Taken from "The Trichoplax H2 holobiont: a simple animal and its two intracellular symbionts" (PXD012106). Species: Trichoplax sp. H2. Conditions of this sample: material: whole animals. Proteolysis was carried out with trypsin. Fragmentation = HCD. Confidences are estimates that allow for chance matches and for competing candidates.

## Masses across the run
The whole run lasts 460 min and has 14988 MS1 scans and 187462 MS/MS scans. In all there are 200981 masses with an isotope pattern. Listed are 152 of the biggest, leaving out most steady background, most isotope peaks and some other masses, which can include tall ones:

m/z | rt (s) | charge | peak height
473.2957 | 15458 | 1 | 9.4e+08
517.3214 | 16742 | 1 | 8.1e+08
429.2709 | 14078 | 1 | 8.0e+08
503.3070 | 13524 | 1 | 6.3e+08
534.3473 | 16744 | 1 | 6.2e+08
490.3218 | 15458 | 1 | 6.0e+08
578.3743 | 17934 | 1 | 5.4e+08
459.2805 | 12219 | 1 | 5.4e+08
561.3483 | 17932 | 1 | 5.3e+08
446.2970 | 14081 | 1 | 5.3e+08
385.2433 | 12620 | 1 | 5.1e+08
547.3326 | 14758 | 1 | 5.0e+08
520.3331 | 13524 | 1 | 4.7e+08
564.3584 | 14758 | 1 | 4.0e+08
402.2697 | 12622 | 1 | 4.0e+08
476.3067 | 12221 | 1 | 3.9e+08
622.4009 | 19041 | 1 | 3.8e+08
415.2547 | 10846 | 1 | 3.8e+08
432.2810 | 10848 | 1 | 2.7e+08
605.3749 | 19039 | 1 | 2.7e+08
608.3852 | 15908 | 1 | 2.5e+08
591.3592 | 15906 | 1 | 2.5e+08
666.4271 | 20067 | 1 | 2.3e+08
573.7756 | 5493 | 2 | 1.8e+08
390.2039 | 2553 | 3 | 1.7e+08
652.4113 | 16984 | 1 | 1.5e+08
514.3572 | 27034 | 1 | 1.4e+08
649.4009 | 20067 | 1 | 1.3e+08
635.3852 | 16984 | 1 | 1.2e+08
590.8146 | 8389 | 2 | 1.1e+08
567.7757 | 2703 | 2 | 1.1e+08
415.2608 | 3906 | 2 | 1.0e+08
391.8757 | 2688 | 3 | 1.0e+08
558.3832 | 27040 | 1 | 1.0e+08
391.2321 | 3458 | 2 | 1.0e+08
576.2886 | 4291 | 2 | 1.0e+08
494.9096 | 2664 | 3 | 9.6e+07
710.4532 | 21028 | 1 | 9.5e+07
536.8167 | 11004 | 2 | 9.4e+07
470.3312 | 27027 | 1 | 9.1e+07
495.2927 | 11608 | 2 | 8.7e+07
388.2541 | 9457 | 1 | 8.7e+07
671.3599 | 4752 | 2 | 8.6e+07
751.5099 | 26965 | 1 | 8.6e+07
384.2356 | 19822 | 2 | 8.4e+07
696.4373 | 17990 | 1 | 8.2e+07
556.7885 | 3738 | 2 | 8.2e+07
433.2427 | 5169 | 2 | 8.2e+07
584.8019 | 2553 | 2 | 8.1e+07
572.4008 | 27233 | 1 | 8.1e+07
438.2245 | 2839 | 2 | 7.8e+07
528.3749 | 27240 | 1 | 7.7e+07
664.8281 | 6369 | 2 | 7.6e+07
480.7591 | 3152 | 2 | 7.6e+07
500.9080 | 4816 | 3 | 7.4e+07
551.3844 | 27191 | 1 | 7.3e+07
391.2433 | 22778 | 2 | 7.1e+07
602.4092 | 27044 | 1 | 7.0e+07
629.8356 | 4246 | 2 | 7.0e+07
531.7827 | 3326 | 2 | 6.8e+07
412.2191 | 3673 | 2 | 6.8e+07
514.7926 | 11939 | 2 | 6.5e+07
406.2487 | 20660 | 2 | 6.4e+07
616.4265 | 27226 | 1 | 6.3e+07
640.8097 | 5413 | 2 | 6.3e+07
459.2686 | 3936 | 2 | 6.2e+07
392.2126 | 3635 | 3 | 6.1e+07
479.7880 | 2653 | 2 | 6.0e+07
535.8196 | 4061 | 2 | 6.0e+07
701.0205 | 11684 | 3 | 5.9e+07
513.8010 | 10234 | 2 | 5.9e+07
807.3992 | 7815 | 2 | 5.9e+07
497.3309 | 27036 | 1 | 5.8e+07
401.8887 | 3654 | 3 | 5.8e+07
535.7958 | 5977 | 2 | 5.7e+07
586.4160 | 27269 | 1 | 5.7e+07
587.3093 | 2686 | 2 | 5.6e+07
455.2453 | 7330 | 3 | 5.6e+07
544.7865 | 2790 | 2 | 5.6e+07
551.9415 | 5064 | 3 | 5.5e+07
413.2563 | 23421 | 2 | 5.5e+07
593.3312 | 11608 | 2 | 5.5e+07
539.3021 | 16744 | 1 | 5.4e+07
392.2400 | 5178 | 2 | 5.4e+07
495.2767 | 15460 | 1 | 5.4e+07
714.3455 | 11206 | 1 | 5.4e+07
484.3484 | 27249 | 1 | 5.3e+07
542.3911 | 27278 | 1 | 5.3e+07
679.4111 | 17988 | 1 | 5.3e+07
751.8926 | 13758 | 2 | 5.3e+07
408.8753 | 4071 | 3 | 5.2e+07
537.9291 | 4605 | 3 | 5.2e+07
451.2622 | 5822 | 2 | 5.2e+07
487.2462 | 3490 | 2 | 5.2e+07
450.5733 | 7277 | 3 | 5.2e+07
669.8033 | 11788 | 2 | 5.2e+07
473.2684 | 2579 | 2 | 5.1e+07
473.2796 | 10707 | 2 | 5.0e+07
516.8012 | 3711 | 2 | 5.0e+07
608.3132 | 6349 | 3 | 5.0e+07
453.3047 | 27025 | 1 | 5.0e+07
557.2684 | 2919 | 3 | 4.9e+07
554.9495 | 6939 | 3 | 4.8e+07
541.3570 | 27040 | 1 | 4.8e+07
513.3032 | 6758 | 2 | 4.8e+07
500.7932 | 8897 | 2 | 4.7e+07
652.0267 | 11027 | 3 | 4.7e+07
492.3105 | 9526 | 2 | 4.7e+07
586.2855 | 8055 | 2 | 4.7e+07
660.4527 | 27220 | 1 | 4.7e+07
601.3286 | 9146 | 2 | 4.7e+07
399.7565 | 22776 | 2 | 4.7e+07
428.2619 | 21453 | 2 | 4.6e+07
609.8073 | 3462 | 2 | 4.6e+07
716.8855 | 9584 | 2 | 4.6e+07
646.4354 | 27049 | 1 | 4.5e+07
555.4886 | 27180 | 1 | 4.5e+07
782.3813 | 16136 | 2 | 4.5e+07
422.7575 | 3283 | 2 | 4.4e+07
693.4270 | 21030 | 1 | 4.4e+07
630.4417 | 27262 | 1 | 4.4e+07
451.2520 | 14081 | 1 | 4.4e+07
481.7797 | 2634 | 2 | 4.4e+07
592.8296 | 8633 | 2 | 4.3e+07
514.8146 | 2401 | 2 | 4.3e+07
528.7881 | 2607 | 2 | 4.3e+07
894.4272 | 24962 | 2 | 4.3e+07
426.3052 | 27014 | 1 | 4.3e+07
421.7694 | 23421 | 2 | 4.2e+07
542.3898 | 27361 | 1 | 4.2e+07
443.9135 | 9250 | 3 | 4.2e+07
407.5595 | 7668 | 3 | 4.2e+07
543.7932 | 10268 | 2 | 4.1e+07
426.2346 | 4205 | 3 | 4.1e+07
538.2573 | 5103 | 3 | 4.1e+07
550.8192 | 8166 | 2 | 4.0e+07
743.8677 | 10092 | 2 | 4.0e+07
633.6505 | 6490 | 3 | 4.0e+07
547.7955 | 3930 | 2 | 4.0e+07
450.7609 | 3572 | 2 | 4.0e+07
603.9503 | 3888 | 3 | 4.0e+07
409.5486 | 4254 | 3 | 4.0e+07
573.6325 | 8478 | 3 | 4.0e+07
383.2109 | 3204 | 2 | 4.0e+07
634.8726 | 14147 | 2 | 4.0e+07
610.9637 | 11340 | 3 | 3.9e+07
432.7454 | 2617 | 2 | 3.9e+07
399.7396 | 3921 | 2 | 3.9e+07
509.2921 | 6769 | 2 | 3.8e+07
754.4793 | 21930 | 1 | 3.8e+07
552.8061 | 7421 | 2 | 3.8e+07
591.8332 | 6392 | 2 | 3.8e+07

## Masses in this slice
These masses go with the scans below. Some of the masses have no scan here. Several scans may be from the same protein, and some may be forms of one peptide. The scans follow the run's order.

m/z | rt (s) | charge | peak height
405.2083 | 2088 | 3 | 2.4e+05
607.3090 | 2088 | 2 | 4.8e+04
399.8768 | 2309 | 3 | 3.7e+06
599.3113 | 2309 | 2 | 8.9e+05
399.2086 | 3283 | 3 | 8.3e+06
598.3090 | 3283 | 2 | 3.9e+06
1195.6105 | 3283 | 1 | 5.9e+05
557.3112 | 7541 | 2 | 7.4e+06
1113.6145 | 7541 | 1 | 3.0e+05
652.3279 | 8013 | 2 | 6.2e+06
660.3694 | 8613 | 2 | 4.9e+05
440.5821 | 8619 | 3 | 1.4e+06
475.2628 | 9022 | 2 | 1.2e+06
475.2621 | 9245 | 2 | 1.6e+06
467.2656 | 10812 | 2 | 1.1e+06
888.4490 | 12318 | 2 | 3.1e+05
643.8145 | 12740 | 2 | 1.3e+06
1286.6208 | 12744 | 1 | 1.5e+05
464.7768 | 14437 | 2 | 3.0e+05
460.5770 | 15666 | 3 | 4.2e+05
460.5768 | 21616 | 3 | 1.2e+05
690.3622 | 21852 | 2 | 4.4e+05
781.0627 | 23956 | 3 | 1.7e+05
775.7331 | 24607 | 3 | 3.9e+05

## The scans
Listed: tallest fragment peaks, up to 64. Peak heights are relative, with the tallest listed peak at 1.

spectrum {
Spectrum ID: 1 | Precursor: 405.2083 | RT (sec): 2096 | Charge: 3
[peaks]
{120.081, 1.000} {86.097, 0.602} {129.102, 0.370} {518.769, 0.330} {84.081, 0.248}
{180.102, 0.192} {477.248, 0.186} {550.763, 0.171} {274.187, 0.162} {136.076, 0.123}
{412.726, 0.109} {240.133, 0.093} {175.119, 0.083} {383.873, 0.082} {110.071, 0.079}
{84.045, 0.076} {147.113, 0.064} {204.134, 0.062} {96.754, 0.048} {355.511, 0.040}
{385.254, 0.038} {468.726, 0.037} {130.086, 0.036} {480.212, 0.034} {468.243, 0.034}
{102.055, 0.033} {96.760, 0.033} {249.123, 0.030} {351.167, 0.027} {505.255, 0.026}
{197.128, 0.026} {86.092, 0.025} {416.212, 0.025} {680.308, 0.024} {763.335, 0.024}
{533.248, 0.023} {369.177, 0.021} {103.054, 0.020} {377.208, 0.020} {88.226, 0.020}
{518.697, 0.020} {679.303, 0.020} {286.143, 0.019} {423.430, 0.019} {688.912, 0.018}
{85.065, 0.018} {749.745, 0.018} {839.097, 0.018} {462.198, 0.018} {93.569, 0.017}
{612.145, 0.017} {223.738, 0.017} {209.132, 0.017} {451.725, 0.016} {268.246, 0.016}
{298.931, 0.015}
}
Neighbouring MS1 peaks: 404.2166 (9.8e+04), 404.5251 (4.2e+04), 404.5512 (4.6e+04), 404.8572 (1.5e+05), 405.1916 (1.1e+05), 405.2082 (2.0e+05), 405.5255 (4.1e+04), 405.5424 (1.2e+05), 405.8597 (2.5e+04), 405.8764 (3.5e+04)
Peptide: IM[Oxidation]EAHRGEVR (confident)
Source protein: Oligomycin sensitivity conferral protein (TRIADDRAFT_63937, B3RXR9, Trichoplax adhaerens)
Annotation: 84.045 = E-H2O immonium, 86.097 = L/I immonium, 102.055 = E immonium, 110.071 = H immonium, 175.119 = y1, 197.128 = b2-CH4SO, 274.187 = y2, 377.208 = y6++, 383.873 = prec-CH4SO+++, 412.726 = y7++, 468.243 = y8-H2O++, 477.248 = y8++, 518.769 = y9-CH4SO++, 550.763 = y9++

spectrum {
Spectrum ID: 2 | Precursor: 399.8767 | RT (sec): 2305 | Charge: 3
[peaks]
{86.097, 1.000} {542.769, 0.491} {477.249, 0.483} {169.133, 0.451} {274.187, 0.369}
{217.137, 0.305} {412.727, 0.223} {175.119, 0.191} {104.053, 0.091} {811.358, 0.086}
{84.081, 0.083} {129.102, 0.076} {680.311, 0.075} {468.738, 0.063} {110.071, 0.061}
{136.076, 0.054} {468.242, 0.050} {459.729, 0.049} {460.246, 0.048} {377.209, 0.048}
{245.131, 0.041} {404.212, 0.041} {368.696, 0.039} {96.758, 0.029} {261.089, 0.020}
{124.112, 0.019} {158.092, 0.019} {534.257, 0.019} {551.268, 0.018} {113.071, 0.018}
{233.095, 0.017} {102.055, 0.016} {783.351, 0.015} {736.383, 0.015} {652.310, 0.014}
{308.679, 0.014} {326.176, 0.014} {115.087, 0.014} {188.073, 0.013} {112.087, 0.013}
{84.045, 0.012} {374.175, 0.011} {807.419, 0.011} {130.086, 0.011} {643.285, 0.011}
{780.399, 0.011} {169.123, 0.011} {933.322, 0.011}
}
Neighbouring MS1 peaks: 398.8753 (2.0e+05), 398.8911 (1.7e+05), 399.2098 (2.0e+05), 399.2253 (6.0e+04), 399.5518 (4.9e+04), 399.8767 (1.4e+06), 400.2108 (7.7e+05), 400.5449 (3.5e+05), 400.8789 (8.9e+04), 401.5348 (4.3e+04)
Against scan 1, the neutral mass is about 15.99 Da lighter. The peaks in common include that scan's y1, y2, y6++, y7++ and y8++. Shifted by that mass, divided by the ion's charge: that scan's y9++ to 542.769.
Peptide: IMEAHRGEVR (confident)
Source protein: Oligomycin sensitivity conferral protein (TRIADDRAFT_63937, B3RXR9, Trichoplax adhaerens)
Annotation: 84.045 = E-H2O immonium, 86.097 = L/I immonium, 102.055 = E immonium, 104.053 = M immonium, 110.071 = H immonium, 112.087 = R-NH3 immonium, 158.092 = y1-NH3, 175.119 = y1, 217.137 = a2, 233.095 = internal-ME-CO, 245.131 = b2, 261.089 = internal-ME, 274.187 = y2, 308.679 = y5++, 368.696 = y6-NH3++, 374.175 = b3, 377.209 = y6++, 404.212 = y7-NH3++, 412.727 = y7++, 460.246 = y4, 468.242 = y8-H2O++, 468.738 = y8-NH3++, 477.249 = y8++, 534.257 = y9-NH3++, 542.769 = y9++, 736.383 = y6-NH3, 807.419 = y7-NH3

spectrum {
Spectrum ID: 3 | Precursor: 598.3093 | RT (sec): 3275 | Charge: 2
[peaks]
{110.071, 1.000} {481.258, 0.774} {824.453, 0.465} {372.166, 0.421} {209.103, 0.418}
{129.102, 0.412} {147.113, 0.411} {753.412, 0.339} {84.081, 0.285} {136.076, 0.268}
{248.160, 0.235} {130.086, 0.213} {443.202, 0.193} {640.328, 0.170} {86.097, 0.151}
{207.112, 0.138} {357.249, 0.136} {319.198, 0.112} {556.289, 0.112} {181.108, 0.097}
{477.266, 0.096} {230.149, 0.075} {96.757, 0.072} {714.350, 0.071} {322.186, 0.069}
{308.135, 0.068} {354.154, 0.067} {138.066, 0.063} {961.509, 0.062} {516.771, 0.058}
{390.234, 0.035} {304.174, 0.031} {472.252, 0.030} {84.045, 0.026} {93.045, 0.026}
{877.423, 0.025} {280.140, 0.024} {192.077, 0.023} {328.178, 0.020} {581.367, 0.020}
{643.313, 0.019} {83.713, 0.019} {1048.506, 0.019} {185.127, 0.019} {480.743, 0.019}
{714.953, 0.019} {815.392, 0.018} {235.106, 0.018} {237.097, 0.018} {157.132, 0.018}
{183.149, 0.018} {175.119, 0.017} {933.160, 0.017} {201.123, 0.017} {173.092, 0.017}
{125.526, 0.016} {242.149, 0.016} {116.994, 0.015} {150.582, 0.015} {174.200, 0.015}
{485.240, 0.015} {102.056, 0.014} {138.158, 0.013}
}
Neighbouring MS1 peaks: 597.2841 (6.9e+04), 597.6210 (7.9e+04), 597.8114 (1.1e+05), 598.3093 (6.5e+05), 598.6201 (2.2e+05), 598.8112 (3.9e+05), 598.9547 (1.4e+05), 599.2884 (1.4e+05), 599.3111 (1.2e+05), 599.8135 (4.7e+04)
Peptide: YAHAIYSAATK (confident)
Source protein: Oligomycin sensitivity conferral protein (TRIADDRAFT_63937, B3RXR9, Trichoplax adhaerens)
Annotation: 84.081 = K-NH3 immonium, 86.097 = L/I immonium, 110.071 = H immonium, 129.102 = y1-H2O, 130.086 = y1-NH3, 136.076 = Y immonium, 147.113 = y1, 157.132 = internal-AI-CO, 173.092 = internal-AT, 181.108 = internal-AH-CO, 185.127 = internal-AI, 207.112 = a2, 209.103 = internal-AH, 230.149 = y2-H2O, 235.106 = b2, 248.160 = y2, 280.140 = internal-AHA, 319.198 = y3, 322.186 = internal-HAI, 354.154 = b3-H2O, 372.166 = b3, 390.234 = y4, 443.202 = b4, 472.252 = y9-H2O++, 477.266 = y5, 481.258 = y9++, 516.771 = y10++, 556.289 = b5, 640.328 = y6, 753.412 = y7, 824.453 = y8, 877.423 = b8, 961.509 = y9

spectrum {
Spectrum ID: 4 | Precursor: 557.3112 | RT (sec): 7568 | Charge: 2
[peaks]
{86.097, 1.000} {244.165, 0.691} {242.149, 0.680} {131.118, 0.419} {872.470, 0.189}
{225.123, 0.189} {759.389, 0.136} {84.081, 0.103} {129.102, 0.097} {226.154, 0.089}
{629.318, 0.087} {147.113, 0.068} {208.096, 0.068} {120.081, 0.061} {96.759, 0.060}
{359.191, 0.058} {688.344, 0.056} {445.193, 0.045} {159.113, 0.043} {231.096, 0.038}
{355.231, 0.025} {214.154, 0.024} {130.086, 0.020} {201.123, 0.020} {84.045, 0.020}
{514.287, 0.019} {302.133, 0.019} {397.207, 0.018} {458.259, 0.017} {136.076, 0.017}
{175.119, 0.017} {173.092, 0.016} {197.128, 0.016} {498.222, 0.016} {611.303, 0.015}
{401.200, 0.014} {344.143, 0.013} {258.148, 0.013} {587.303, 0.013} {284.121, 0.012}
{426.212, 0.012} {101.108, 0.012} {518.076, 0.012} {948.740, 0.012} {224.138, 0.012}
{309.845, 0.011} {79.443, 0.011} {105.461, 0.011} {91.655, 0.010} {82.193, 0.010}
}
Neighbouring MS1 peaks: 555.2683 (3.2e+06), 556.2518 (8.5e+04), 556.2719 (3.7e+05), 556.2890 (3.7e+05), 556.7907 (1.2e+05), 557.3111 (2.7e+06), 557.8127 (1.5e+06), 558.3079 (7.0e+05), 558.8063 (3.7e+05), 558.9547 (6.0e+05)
Peptide: LQIATEVDPK (confident)
Source protein: Oligomycin sensitivity conferral protein (TRIADDRAFT_63937, B3RXR9, Trichoplax adhaerens)
Annotation: 84.045 = E-H2O immonium, 84.081 = K-NH3 immonium, 86.097 = L/I immonium, 101.108 = K immonium, 129.102 = y1-H2O, 130.086 = y1-NH3, 147.113 = y1, 173.092 = internal-AT, 214.154 = a2, 224.138 = b2-H2O, 225.123 = b2-NH3, 226.154 = y2-H2O, 231.096 = internal-TE, 242.149 = b2, 244.165 = y2, 302.133 = internal-ATE, 344.143 = internal-EVD, 355.231 = b3, 359.191 = y3, 401.200 = internal-ATEV, 445.193 = internal-TEVD, 458.259 = y4, 587.303 = y5, 688.344 = y6, 759.389 = y7, 872.470 = y8

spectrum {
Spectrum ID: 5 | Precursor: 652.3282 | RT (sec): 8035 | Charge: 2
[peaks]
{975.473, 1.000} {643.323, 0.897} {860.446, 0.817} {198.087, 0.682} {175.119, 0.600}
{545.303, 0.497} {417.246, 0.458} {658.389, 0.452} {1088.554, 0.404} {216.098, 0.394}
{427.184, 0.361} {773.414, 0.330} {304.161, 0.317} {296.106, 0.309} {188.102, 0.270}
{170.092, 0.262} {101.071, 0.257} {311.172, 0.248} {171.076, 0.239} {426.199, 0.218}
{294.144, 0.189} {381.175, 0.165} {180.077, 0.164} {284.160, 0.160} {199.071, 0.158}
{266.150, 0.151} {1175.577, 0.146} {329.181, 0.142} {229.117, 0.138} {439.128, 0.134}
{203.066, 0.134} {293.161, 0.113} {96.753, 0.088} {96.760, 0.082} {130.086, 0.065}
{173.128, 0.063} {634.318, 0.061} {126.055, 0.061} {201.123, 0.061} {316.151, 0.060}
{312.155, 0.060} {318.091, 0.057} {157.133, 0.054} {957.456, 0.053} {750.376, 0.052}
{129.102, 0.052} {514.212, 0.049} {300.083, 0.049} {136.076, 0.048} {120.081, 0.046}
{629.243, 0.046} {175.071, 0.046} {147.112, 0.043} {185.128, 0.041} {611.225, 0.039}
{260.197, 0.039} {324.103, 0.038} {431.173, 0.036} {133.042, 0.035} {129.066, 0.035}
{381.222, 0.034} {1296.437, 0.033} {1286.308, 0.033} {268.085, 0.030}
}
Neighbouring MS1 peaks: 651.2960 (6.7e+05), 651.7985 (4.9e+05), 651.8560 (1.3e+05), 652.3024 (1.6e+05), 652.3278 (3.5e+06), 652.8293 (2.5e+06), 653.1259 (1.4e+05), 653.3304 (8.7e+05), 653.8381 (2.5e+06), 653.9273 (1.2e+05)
Peptide: QSIDSDIQLER (confident)
Source protein: Oligomycin sensitivity conferral protein (TRIADDRAFT_63937, B3RXR9, Trichoplax adhaerens)
Annotation: 101.071 = a1, 173.128 = internal-SI-CO, 175.071 = internal-DS-CO, 175.119 = y1, 188.102 = a2, 198.087 = b2-H2O, 199.071 = b2-NH3, 201.123 = internal-SI, 203.066 = internal-DS, 216.098 = b2, 229.117 = internal-ID, 300.083 = internal-DSD-H2O, 304.161 = y2, 311.172 = b3-H2O, 312.155 = b3-NH3, 316.151 = internal-SID, 318.091 = internal-DSD, 329.181 = b3, 417.246 = y3, 426.199 = b4-H2O, 427.184 = b4-NH3, 431.173 = internal-IDSD, 514.212 = b5-NH3, 545.303 = y4, 629.243 = b6-NH3, 643.323 = prec-H2O++, 658.389 = y5, 773.414 = y6, 860.446 = y7, 957.456 = y8-H2O, 975.473 = y8, 1088.554 = y9

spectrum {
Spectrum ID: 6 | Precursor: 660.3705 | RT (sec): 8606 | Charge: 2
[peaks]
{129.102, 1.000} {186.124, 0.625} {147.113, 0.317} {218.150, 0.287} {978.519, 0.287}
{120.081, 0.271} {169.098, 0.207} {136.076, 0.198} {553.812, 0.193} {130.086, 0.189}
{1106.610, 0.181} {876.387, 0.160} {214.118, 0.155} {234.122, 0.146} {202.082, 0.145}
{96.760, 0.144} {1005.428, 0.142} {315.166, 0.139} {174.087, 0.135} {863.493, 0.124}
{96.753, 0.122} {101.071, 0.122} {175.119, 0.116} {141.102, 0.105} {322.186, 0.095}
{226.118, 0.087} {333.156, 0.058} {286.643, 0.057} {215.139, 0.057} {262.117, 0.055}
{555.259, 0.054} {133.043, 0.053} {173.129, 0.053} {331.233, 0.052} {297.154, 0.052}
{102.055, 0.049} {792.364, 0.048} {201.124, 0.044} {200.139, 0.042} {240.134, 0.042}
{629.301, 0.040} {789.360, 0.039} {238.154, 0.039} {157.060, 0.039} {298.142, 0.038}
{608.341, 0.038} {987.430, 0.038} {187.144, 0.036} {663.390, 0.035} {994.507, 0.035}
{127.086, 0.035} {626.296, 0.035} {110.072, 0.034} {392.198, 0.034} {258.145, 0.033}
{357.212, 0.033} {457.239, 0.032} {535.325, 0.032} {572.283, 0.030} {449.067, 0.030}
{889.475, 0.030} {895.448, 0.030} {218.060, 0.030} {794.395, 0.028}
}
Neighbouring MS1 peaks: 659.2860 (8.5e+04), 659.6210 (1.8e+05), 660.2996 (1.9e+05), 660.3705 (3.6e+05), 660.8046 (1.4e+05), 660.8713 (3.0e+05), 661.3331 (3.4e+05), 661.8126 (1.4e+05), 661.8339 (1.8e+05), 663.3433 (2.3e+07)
Peptide: NVKDSLQGFIAK (confident)
Source protein: Oligomycin sensitivity conferral protein (TRIADDRAFT_63937, B3RXR9, Trichoplax adhaerens)
Annotation: 101.071 = Q immonium, 120.081 = F immonium, 129.102 = y1-H2O, 130.086 = y1-NH3, 147.113 = y1, 186.124 = a2, 200.139 = y2-H2O, 201.124 = y2-NH3, 214.118 = b2, 218.150 = y2, 331.233 = y3, 333.156 = internal-QGF, 457.239 = b4, 535.325 = y5, 553.812 = y10++, 663.390 = y6, 863.493 = y8, 978.519 = y9, 1106.610 = y10

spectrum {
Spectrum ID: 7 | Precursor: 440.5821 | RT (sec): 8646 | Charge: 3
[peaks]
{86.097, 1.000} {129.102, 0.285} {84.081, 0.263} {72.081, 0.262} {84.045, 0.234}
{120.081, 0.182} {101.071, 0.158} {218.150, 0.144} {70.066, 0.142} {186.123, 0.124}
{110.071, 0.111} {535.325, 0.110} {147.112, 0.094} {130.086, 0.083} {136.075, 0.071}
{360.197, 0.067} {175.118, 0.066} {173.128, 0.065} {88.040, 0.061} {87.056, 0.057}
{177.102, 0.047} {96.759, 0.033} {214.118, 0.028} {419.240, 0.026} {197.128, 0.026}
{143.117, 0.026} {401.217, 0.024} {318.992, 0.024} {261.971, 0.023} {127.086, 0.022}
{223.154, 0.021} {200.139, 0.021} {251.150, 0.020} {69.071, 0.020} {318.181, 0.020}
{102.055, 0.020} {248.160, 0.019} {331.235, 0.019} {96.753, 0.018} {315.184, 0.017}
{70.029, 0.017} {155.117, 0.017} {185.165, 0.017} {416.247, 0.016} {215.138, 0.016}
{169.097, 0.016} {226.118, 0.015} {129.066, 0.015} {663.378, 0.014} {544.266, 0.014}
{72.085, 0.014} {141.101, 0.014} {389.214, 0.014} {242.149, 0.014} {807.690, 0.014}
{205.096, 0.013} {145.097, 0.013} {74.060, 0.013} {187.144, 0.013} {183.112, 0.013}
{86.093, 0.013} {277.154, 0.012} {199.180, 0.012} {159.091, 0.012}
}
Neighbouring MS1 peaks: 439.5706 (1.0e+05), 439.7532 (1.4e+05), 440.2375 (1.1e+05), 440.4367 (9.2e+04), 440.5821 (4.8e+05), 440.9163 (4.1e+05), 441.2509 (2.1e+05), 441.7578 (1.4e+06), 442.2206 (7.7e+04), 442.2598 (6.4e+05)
Same neutral mass as scan 6, in a different charge state. Recurring here: that scan's b2, y1, y2, y3, y5 and y6.
Peptide: NVKDSLQGFIAK (confident)
Source protein: Oligomycin sensitivity conferral protein (TRIADDRAFT_63937, B3RXR9, Trichoplax adhaerens)
Annotation: 72.081 = V immonium, 74.060 = y1++, 84.045 = Q-NH3 immonium, 84.081 = K-NH3 immonium, 86.097 = L/I immonium, 87.056 = a1, 88.040 = D immonium, 101.071 = Q immonium, 120.081 = F immonium, 129.102 = y1-H2O, 130.086 = y1-NH3, 147.112 = y1, 177.102 = internal-GF-CO, 186.123 = a2, 200.139 = y2-H2O, 205.096 = internal-GF, 214.118 = b2, 218.150 = y2, 242.149 = internal-LQ, 318.181 = internal-GFI, 331.235 = y3, 535.325 = y5, 544.266 = b5, 663.378 = y6

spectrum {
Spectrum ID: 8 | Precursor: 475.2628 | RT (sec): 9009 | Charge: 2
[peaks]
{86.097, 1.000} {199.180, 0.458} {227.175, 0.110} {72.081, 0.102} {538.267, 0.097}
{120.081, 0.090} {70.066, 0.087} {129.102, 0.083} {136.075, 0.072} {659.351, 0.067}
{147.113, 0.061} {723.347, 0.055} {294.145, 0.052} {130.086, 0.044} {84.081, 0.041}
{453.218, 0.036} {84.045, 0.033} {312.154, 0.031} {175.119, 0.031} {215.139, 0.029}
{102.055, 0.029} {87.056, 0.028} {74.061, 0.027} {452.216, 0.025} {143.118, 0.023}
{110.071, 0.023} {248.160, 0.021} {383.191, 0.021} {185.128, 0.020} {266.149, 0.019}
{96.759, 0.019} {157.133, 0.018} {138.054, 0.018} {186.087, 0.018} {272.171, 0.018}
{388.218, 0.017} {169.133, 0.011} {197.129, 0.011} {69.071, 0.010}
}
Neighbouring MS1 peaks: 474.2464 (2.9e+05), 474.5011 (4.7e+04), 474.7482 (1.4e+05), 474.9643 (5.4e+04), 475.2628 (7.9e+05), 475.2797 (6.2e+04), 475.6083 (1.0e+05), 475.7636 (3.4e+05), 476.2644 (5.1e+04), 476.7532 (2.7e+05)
Peptide: LIANPFM[Oxidation]K (confident)
Source protein: Oligomycin sensitivity conferral protein (TRIADDRAFT_63937, B3RXR9, Trichoplax adhaerens)
Annotation: 70.066 = P immonium, 84.081 = K-NH3 immonium, 86.097 = L/I immonium, 87.056 = N immonium, 120.081 = F immonium, 129.102 = y1-H2O, 130.086 = y1-NH3, 147.113 = y1, 157.133 = internal-IA-CO, 185.128 = internal-IA, 186.087 = internal-AN, 199.180 = a2, 227.175 = b2, 294.145 = y2, 538.267 = y4, 659.351 = y6-CH4SO, 723.347 = y6

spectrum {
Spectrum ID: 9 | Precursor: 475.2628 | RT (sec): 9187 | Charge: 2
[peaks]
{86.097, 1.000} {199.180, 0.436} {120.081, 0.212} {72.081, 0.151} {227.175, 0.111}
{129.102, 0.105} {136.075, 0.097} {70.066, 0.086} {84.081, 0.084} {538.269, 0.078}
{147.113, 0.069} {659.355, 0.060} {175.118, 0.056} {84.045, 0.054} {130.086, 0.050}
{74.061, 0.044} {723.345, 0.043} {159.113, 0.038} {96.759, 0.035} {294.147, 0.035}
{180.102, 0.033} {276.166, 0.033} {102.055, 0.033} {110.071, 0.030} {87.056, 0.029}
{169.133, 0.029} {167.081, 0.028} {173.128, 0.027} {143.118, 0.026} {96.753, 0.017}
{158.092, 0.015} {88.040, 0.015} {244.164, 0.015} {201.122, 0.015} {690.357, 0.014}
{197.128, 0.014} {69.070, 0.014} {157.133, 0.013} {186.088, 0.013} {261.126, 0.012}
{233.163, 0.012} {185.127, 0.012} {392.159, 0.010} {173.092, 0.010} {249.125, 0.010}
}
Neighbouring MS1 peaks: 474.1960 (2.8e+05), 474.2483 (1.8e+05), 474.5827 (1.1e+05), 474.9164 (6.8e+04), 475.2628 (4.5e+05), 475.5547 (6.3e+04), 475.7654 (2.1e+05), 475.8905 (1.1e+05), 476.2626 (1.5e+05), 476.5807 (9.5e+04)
The same precursor as scan 8, but 3 min later. Recurring here: that scan's b2, y1, y2, y4 and y6.
Peptide: LIANPFM[Oxidation]K (confident)
Source protein: Oligomycin sensitivity conferral protein (TRIADDRAFT_63937, B3RXR9, Trichoplax adhaerens)
Annotation: 70.066 = P immonium, 84.081 = K-NH3 immonium, 86.097 = L/I immonium, 87.056 = N immonium, 120.081 = F immonium, 129.102 = y1-H2O, 130.086 = y1-NH3, 147.113 = y1, 157.133 = internal-IA-CO, 158.092 = internal-AN-CO, 185.127 = internal-IA, 186.088 = internal-AN, 199.180 = a2, 227.175 = b2, 261.126 = y4-NH3++, 294.147 = y2, 538.269 = y4, 723.345 = y6

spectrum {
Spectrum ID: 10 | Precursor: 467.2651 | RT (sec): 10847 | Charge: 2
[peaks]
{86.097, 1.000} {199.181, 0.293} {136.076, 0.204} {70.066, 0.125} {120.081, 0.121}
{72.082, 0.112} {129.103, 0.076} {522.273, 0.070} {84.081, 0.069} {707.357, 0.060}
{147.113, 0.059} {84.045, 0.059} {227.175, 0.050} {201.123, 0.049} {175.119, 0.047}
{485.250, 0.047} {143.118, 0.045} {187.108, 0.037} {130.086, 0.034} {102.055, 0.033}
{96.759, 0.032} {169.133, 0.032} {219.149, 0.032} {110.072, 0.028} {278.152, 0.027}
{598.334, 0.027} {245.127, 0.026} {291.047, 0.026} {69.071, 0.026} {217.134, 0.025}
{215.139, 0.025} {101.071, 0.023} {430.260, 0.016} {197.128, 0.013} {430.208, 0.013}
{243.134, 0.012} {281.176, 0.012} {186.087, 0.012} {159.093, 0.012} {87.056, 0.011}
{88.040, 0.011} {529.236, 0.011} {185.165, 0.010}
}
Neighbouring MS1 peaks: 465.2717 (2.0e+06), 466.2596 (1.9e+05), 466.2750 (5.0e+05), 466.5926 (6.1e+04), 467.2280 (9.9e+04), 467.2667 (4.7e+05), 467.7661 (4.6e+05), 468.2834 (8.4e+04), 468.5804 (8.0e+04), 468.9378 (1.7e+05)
Compared with scan 8, the neutral mass is about 16.00 Da lighter. Recurring here: that scan's b2 and y1. Shifted by that mass: scan 8's y2 to 278.152, y4 to 522.273, y6 to 707.357.
Peptide: LIANPFMK (probable)
Source protein: Oligomycin sensitivity conferral protein (TRIADDRAFT_63937, B3RXR9, Trichoplax adhaerens)
Annotation: 70.066 = P immonium, 84.081 = K-NH3 immonium, 86.097 = L/I immonium, 87.056 = N immonium, 120.081 = F immonium, 129.103 = y1-H2O, 130.086 = y1-NH3, 147.113 = y1, 186.087 = internal-AN, 199.181 = a2, 217.134 = internal-PF-CO, 227.175 = b2, 245.127 = internal-PF, 278.152 = y2, 430.208 = internal-ANPF, 522.273 = y4, 707.357 = y6

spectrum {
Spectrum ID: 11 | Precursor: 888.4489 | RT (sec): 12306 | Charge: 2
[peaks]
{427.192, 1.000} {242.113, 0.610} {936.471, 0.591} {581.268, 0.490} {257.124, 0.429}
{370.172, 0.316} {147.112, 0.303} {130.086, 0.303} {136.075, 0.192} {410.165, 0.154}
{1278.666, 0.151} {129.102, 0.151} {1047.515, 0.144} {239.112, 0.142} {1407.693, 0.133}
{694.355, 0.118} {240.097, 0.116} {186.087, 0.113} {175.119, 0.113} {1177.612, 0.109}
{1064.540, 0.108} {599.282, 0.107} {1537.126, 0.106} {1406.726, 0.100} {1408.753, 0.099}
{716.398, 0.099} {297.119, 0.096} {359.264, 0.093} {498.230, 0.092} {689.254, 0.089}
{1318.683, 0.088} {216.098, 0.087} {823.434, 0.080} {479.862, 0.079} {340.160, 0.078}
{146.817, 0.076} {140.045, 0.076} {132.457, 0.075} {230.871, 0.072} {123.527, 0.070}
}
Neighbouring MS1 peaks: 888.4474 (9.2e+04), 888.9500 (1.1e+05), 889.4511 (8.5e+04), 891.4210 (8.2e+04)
Peptide: [Acetyl]-AQQGATLQGYNNELVK (confident)
Source protein: Sjoegren syndrome nuclear autoantigen 1 (TRIADDRAFT_24325, B3RVN5, Trichoplax adhaerens)
Annotation: 129.102 = y1-H2O, 130.086 = y1-NH3, 136.075 = Y immonium, 147.112 = y1, 186.087 = internal-QG, 242.113 = b2, 257.124 = internal-QQ, 359.264 = y3, 370.172 = b3, 410.165 = b4-NH3, 427.192 = b4, 498.230 = b5, 581.268 = b6-H2O, 599.282 = b6, 694.355 = b7-H2O, 716.398 = y6, 936.471 = y8, 1047.515 = y9-NH3, 1064.540 = y9, 1177.612 = y10, 1278.666 = y11, 1406.726 = y13

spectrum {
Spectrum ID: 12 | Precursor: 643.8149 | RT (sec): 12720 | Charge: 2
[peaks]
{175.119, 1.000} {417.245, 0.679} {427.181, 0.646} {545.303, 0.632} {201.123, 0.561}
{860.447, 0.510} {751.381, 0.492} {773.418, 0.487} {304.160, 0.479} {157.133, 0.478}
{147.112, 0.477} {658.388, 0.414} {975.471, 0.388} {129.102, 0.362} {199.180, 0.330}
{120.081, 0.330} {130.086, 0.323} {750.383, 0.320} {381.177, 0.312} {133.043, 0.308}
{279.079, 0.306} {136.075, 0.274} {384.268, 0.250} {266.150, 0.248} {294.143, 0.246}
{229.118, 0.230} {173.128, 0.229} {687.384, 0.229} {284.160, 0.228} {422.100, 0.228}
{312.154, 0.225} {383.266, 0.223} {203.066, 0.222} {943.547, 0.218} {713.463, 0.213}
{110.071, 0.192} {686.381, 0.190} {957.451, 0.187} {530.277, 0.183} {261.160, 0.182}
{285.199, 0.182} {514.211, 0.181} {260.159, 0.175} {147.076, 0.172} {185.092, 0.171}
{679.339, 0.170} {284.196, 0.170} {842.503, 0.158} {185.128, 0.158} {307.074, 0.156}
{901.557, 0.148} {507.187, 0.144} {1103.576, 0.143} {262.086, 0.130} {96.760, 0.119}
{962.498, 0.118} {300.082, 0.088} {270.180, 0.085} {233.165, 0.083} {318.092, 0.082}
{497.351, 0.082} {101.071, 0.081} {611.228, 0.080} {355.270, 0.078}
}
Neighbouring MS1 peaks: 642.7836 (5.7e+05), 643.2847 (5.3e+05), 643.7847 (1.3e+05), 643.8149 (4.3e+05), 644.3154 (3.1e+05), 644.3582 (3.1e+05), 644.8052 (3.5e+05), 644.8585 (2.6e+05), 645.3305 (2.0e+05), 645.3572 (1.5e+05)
Compared with scan 5, the neutral mass is about 17.03 Da lighter. The peaks in common include that scan's y1, y2, y3, y4, y5, y6, y7 and y8. Shifted by that mass: scan 5's b3 to 312.154.
Peptide: [Gln->pyro-Glu]-QSIDSDIQLER (confident)
Source protein: Oligomycin sensitivity conferral protein (TRIADDRAFT_63937, B3RXR9, Trichoplax adhaerens)
Annotation: 101.071 = Q immonium, 175.119 = y1, 284.160 = a3, 294.143 = b3-H2O, 300.082 = internal-DSD-H2O, 304.160 = y2, 312.154 = b3, 318.092 = internal-DSD, 417.245 = y3, 427.181 = b4, 514.211 = b5, 545.303 = y4, 611.228 = b6-H2O, 658.388 = y5, 773.418 = y6, 860.447 = y7, 957.451 = y8-H2O, 975.471 = y8

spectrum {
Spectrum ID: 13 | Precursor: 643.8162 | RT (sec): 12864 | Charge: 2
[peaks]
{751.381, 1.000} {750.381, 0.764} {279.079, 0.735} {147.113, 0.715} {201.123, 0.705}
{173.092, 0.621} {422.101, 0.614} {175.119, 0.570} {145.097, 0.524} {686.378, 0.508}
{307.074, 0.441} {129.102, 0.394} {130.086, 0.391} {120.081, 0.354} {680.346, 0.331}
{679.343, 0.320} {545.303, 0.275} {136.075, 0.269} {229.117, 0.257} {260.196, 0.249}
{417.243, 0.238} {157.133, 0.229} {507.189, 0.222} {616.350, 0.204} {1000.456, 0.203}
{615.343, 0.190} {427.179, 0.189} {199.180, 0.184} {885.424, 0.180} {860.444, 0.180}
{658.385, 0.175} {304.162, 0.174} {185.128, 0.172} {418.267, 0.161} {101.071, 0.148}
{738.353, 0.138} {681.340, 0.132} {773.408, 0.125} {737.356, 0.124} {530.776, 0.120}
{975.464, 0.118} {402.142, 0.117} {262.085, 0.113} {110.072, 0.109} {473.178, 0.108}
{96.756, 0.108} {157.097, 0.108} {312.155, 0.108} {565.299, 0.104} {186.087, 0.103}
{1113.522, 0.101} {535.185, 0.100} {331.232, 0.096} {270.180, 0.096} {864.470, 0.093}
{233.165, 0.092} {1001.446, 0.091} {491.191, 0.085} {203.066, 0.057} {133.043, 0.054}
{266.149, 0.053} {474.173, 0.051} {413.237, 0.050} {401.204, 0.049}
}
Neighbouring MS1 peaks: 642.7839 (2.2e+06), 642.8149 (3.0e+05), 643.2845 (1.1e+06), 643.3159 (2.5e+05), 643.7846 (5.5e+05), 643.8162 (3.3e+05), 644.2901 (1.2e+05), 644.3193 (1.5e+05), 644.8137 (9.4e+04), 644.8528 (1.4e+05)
The same precursor as scan 12, but 2 min later. Recurring here: scan 12's y1, y2, y3, y4, y5, y6, y7 and y8.
Peptide: [Gln->pyro-Glu]-QSIDSDIQLER (probable)
Source protein: Oligomycin sensitivity conferral protein (TRIADDRAFT_63937, B3RXR9, Trichoplax adhaerens)
Annotation: 101.071 = Q immonium, 175.119 = y1, 304.162 = y2, 312.155 = b3, 417.243 = y3, 427.179 = b4, 545.303 = y4, 658.385 = y5, 773.408 = y6, 860.444 = y7, 975.464 = y8

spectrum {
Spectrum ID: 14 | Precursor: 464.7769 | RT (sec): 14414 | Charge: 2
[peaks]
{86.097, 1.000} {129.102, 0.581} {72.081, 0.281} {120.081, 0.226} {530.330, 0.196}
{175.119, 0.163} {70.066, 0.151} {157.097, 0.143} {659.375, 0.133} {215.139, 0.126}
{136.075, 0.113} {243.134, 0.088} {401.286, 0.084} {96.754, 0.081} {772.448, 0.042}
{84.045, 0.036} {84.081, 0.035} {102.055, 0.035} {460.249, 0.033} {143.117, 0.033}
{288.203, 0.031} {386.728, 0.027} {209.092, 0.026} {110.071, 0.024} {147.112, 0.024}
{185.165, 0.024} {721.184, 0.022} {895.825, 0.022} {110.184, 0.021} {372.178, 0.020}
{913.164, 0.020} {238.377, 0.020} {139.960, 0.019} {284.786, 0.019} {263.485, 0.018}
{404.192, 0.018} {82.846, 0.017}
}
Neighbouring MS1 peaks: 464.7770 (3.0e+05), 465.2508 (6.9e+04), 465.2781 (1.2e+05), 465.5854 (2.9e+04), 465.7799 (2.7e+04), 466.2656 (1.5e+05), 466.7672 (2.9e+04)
Peptide: GVLEELLR (confident)
Source protein: Oligomycin sensitivity conferral protein (TRIADDRAFT_63937, B3RXR9, Trichoplax adhaerens)
Annotation: 72.081 = V immonium, 84.045 = E-H2O immonium, 86.097 = L/I immonium, 102.055 = E immonium, 129.102 = a2, 157.097 = b2, 175.119 = y1, 215.139 = internal-LE-CO, 243.134 = internal-LE, 288.203 = y2, 372.178 = internal-LEE, 386.728 = y6++, 401.286 = y3, 530.330 = y4, 659.375 = y5, 772.448 = y6

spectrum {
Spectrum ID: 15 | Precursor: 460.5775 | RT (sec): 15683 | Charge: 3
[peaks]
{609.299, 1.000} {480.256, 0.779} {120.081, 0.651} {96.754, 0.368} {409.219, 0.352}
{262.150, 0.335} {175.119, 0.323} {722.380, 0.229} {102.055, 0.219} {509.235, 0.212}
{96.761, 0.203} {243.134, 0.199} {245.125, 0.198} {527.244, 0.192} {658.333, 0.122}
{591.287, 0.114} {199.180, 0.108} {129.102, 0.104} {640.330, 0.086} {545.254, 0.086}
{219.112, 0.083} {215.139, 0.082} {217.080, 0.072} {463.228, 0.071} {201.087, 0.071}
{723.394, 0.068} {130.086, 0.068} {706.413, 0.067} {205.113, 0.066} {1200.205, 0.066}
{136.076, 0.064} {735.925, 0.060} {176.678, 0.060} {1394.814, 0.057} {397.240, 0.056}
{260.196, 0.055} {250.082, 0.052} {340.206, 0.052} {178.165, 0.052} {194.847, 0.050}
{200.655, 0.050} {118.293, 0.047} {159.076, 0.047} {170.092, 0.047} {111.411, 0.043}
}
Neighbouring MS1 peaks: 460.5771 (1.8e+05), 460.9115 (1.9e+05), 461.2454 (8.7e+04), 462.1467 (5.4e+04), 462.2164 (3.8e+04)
Peptide: LGSASEIIEAFSR (confident)
Source protein: Oligomycin sensitivity conferral protein (TRIADDRAFT_63937, B3RXR9, Trichoplax adhaerens)
Annotation: 102.055 = E immonium, 120.081 = F immonium, 159.076 = internal-SA, 175.119 = y1, 201.087 = internal-EA, 205.113 = y3++, 215.139 = internal-EI-CO, 217.080 = internal-SE, 219.112 = internal-AF, 243.134 = internal-EI, 245.125 = y2-NH3, 262.150 = y2, 409.219 = y3, 463.228 = y4-NH3, 480.256 = y4, 527.244 = b6-H2O, 545.254 = b6, 591.287 = y5-H2O, 609.299 = y5, 640.330 = b7-H2O, 658.333 = b7, 722.380 = y6

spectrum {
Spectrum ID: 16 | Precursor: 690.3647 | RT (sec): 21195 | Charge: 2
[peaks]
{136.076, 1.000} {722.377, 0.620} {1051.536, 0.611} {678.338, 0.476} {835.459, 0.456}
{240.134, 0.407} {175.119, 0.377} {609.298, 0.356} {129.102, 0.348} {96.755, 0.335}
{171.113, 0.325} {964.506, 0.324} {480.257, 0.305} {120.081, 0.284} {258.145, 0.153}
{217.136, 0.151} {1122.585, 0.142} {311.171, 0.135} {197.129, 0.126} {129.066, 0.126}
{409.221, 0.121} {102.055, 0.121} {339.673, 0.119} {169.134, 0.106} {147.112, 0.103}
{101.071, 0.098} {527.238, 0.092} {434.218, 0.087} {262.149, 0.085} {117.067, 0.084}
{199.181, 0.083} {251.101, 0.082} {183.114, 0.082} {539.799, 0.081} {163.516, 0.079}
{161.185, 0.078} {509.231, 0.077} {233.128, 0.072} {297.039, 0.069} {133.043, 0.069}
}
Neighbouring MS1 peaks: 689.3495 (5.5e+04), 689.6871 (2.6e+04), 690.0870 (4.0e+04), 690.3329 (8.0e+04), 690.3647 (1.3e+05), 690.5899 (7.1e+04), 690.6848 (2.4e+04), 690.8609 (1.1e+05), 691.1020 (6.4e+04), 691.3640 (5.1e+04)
Same neutral mass as scan 15, in a different charge state, but 92 min later. The peaks in common include scan 15's y1, y2, y3, y4, y5 and y6.
Peptide: LGSASEIIEAFSR (confident)
Source protein: Oligomycin sensitivity conferral protein (TRIADDRAFT_63937, B3RXR9, Trichoplax adhaerens)
Annotation: 102.055 = E immonium, 120.081 = F immonium, 171.113 = b2, 175.119 = y1, 240.134 = b3-H2O, 258.145 = b3, 262.149 = y2, 311.171 = b4-H2O, 409.221 = y3, 480.257 = y4, 527.238 = b6-H2O, 609.298 = y5, 722.377 = y6, 835.459 = y7, 964.506 = y8, 1051.536 = y9, 1122.585 = y10

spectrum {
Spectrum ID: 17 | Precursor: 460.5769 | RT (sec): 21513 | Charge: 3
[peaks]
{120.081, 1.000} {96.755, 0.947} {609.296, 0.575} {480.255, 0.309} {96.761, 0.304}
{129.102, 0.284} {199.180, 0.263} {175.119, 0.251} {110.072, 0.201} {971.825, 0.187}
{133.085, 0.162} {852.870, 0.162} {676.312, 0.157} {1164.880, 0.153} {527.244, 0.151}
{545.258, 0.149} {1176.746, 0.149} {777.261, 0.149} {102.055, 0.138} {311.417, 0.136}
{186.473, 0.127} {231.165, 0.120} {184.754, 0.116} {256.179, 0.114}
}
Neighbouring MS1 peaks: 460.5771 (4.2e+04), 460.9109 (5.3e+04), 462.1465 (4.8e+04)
The same precursor as scan 15, but 97 min later. Recurring here: scan 15's b6, y1, y4 and y5.
Peptide: LGSASEIIEAFSR (probable)
Source protein: Oligomycin sensitivity conferral protein (TRIADDRAFT_63937, B3RXR9, Trichoplax adhaerens)
Annotation: 102.055 = E immonium, 120.081 = F immonium, 175.119 = y1, 480.255 = y4, 527.244 = b6-H2O, 545.258 = b6, 609.296 = y5

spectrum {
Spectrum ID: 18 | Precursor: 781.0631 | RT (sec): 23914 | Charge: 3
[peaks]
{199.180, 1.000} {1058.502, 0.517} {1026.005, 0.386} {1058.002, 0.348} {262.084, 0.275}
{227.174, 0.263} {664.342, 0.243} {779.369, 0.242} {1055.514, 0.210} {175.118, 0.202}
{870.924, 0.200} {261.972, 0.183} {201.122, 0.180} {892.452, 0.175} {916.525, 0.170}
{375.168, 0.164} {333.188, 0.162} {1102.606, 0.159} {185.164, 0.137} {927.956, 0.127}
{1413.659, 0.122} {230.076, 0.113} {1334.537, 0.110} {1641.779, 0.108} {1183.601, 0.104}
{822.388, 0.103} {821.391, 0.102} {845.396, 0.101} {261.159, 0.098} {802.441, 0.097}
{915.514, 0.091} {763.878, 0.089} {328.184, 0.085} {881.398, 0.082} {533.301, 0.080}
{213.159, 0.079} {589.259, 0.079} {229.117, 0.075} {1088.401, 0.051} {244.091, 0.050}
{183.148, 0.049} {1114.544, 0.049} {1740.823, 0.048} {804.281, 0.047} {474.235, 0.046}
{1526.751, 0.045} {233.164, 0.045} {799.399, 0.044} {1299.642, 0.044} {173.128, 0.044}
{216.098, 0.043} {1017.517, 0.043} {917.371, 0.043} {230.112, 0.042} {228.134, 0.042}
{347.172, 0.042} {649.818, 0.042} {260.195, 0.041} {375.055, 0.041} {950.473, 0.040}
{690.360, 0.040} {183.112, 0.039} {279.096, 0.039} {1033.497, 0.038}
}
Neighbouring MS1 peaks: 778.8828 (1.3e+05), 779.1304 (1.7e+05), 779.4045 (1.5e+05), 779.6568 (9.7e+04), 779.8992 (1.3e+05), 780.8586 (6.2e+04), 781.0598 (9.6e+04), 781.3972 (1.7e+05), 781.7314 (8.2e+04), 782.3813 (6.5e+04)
Peptide: IIGGM[Oxidation]IVDIDDKYIDMSIASR (confident)
Source protein: Oligomycin sensitivity conferral protein (TRIADDRAFT_63937, B3RXR9, Trichoplax adhaerens)
Annotation: 173.128 = internal-SI-CO, 175.118 = y1, 183.112 = internal-SI-H2O, 185.164 = internal-IV-CO, 199.180 = a2, 201.122 = internal-SI, 213.159 = internal-IV, 227.174 = b2, 228.134 = internal-IGG, 229.117 = internal-DI, 262.084 = internal-GGM[Oxidation], 328.184 = internal-IVD, 333.188 = y3, 375.168 = internal-IGGM[Oxidation], 533.301 = y5, 649.818 = y11++, 664.342 = y6, 763.878 = y13++, 779.369 = y7, 821.391 = y14++, 870.924 = y15++, 892.452 = y8, 1026.005 = y19-CH4SO++, 1055.514 = y9, 1058.002 = y19++, 1058.502 = y19++ M+1, 1114.544 = y20++, 1183.601 = y10, 1413.659 = y12, 1526.751 = y13, 1641.779 = y14, 1740.823 = y15

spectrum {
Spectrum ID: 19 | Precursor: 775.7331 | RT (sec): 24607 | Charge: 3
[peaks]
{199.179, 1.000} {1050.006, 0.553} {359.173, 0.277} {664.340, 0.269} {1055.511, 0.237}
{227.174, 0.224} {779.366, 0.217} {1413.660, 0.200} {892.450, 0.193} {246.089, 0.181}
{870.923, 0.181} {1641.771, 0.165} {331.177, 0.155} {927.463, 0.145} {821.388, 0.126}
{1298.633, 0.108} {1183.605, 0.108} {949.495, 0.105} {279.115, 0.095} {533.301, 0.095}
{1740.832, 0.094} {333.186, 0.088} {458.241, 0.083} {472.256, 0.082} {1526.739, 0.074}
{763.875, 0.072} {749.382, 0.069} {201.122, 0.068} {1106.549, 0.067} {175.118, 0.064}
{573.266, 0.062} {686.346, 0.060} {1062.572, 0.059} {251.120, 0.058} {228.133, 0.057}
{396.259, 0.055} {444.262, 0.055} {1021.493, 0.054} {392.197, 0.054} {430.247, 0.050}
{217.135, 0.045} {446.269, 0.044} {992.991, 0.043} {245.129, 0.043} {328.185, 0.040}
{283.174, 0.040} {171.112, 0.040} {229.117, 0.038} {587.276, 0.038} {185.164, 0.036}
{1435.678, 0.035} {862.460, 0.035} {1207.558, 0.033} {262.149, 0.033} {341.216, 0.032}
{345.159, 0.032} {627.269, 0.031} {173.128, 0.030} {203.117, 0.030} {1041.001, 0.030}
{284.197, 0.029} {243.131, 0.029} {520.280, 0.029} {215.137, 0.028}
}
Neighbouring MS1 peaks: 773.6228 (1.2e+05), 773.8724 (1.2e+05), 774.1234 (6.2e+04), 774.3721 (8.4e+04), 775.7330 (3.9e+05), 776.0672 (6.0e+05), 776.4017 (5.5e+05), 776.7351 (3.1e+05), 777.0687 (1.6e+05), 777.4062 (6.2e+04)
Compared with scan 18, this peptide measures about 15.99 Da lighter. The peaks in common include that scan's y10, y12, y13, y13++, y14, y14++, y15 and y15++. Shifted by that mass, divided by the ion's charge: that scan's y19++ to 1050.006, y20++ to 1106.549.
Peptide: IIGGMIVDIDDKYIDMSIASR (confident)
Source protein: Oligomycin sensitivity conferral protein (TRIADDRAFT_63937, B3RXR9, Trichoplax adhaerens)
Annotation: 171.112 = internal-IG, 173.128 = internal-SI-CO, 175.118 = y1, 199.179 = a2, 201.122 = internal-SI, 217.135 = internal-MI-CO, 227.174 = b2, 228.133 = internal-IGG, 229.117 = internal-DI, 245.129 = internal-MI, 246.089 = internal-GGM, 262.149 = y2, 284.197 = b3, 328.185 = internal-IVD, 333.186 = y3, 341.216 = b4, 359.173 = internal-IGGM, 444.262 = a5, 446.269 = y4, 472.256 = b5, 533.301 = y5, 664.340 = y6, 763.875 = y13++, 779.366 = y7, 821.388 = y14++, 870.923 = y15++, 892.450 = y8, 927.463 = y16++, 992.991 = y17++, 1021.493 = y18++, 1041.001 = y19-H2O++, 1050.006 = y19++, 1055.511 = y9, 1106.549 = y20++, 1183.605 = y10, 1298.633 = y11, 1413.660 = y12, 1526.739 = y13, 1641.771 = y14, 1740.832 = y15

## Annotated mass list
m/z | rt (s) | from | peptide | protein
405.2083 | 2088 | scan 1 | IM[Oxidation]EAHRGEVR | Oligomycin sensitivity conferral protein (B3RXR9)
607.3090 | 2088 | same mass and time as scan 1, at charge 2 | IM[Oxidation]EAHRGEVR | Oligomycin sensitivity conferral protein (B3RXR9)
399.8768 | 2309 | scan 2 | IMEAHRGEVR | Oligomycin sensitivity conferral protein (B3RXR9)
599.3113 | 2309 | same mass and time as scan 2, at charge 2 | IMEAHRGEVR | Oligomycin sensitivity conferral protein (B3RXR9)
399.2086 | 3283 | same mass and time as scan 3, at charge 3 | YAHAIYSAATK | Oligomycin sensitivity conferral protein (B3RXR9)
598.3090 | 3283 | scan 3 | YAHAIYSAATK | Oligomycin sensitivity conferral protein (B3RXR9)
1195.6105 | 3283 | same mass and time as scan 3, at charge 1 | YAHAIYSAATK | Oligomycin sensitivity conferral protein (B3RXR9)
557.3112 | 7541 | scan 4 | LQIATEVDPK | Oligomycin sensitivity conferral protein (B3RXR9)
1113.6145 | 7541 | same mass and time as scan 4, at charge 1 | LQIATEVDPK | Oligomycin sensitivity conferral protein (B3RXR9)
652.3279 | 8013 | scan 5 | QSIDSDIQLER | Oligomycin sensitivity conferral protein (B3RXR9)
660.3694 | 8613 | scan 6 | NVKDSLQGFIAK | Oligomycin sensitivity conferral protein (B3RXR9)
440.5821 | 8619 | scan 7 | NVKDSLQGFIAK | Oligomycin sensitivity conferral protein (B3RXR9)
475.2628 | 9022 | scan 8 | LIANPFM[Oxidation]K | Oligomycin sensitivity conferral protein (B3RXR9)
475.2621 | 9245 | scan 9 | LIANPFM[Oxidation]K | Oligomycin sensitivity conferral protein (B3RXR9)
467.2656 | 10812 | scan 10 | LIANPFMK | Oligomycin sensitivity conferral protein (B3RXR9)
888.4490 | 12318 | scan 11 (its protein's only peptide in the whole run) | [Acetyl]-AQQGATLQGYNNELVK | Sjoegren syndrome nuclear autoantigen 1 (B3RVN5) (rests on one peptide)
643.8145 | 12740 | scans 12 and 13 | [Gln->pyro-Glu]-QSIDSDIQLER | Oligomycin sensitivity conferral protein (B3RXR9)
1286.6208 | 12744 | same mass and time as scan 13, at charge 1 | [Gln->pyro-Glu]-QSIDSDIQLER | Oligomycin sensitivity conferral protein (B3RXR9)
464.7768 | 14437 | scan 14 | GVLEELLR | Oligomycin sensitivity conferral protein (B3RXR9)
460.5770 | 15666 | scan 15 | LGSASEIIEAFSR | Oligomycin sensitivity conferral protein (B3RXR9)
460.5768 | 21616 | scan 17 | LGSASEIIEAFSR | Oligomycin sensitivity conferral protein (B3RXR9)
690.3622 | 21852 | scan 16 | LGSASEIIEAFSR | Oligomycin sensitivity conferral protein (B3RXR9)
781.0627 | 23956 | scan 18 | IIGGM[Oxidation]IVDIDDKYIDMSIASR | Oligomycin sensitivity conferral protein (B3RXR9)
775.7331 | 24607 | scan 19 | IIGGMIVDIDDKYIDMSIASR | Oligomycin sensitivity conferral protein (B3RXR9)

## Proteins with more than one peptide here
- Scans 1, 2, 3, 4, 5, 6, 7, 8, 9, 10, 12, 13, 14, 15, 16, 17, 18 and 19: 9 peptides of Oligomycin sensitivity conferral protein (TRIADDRAFT_63937, B3RXR9, Trichoplax adhaerens). These scans cover residues 50-60, 76-94, 100-107, 128-150, 166-177 and 181-211 of its 223 residues.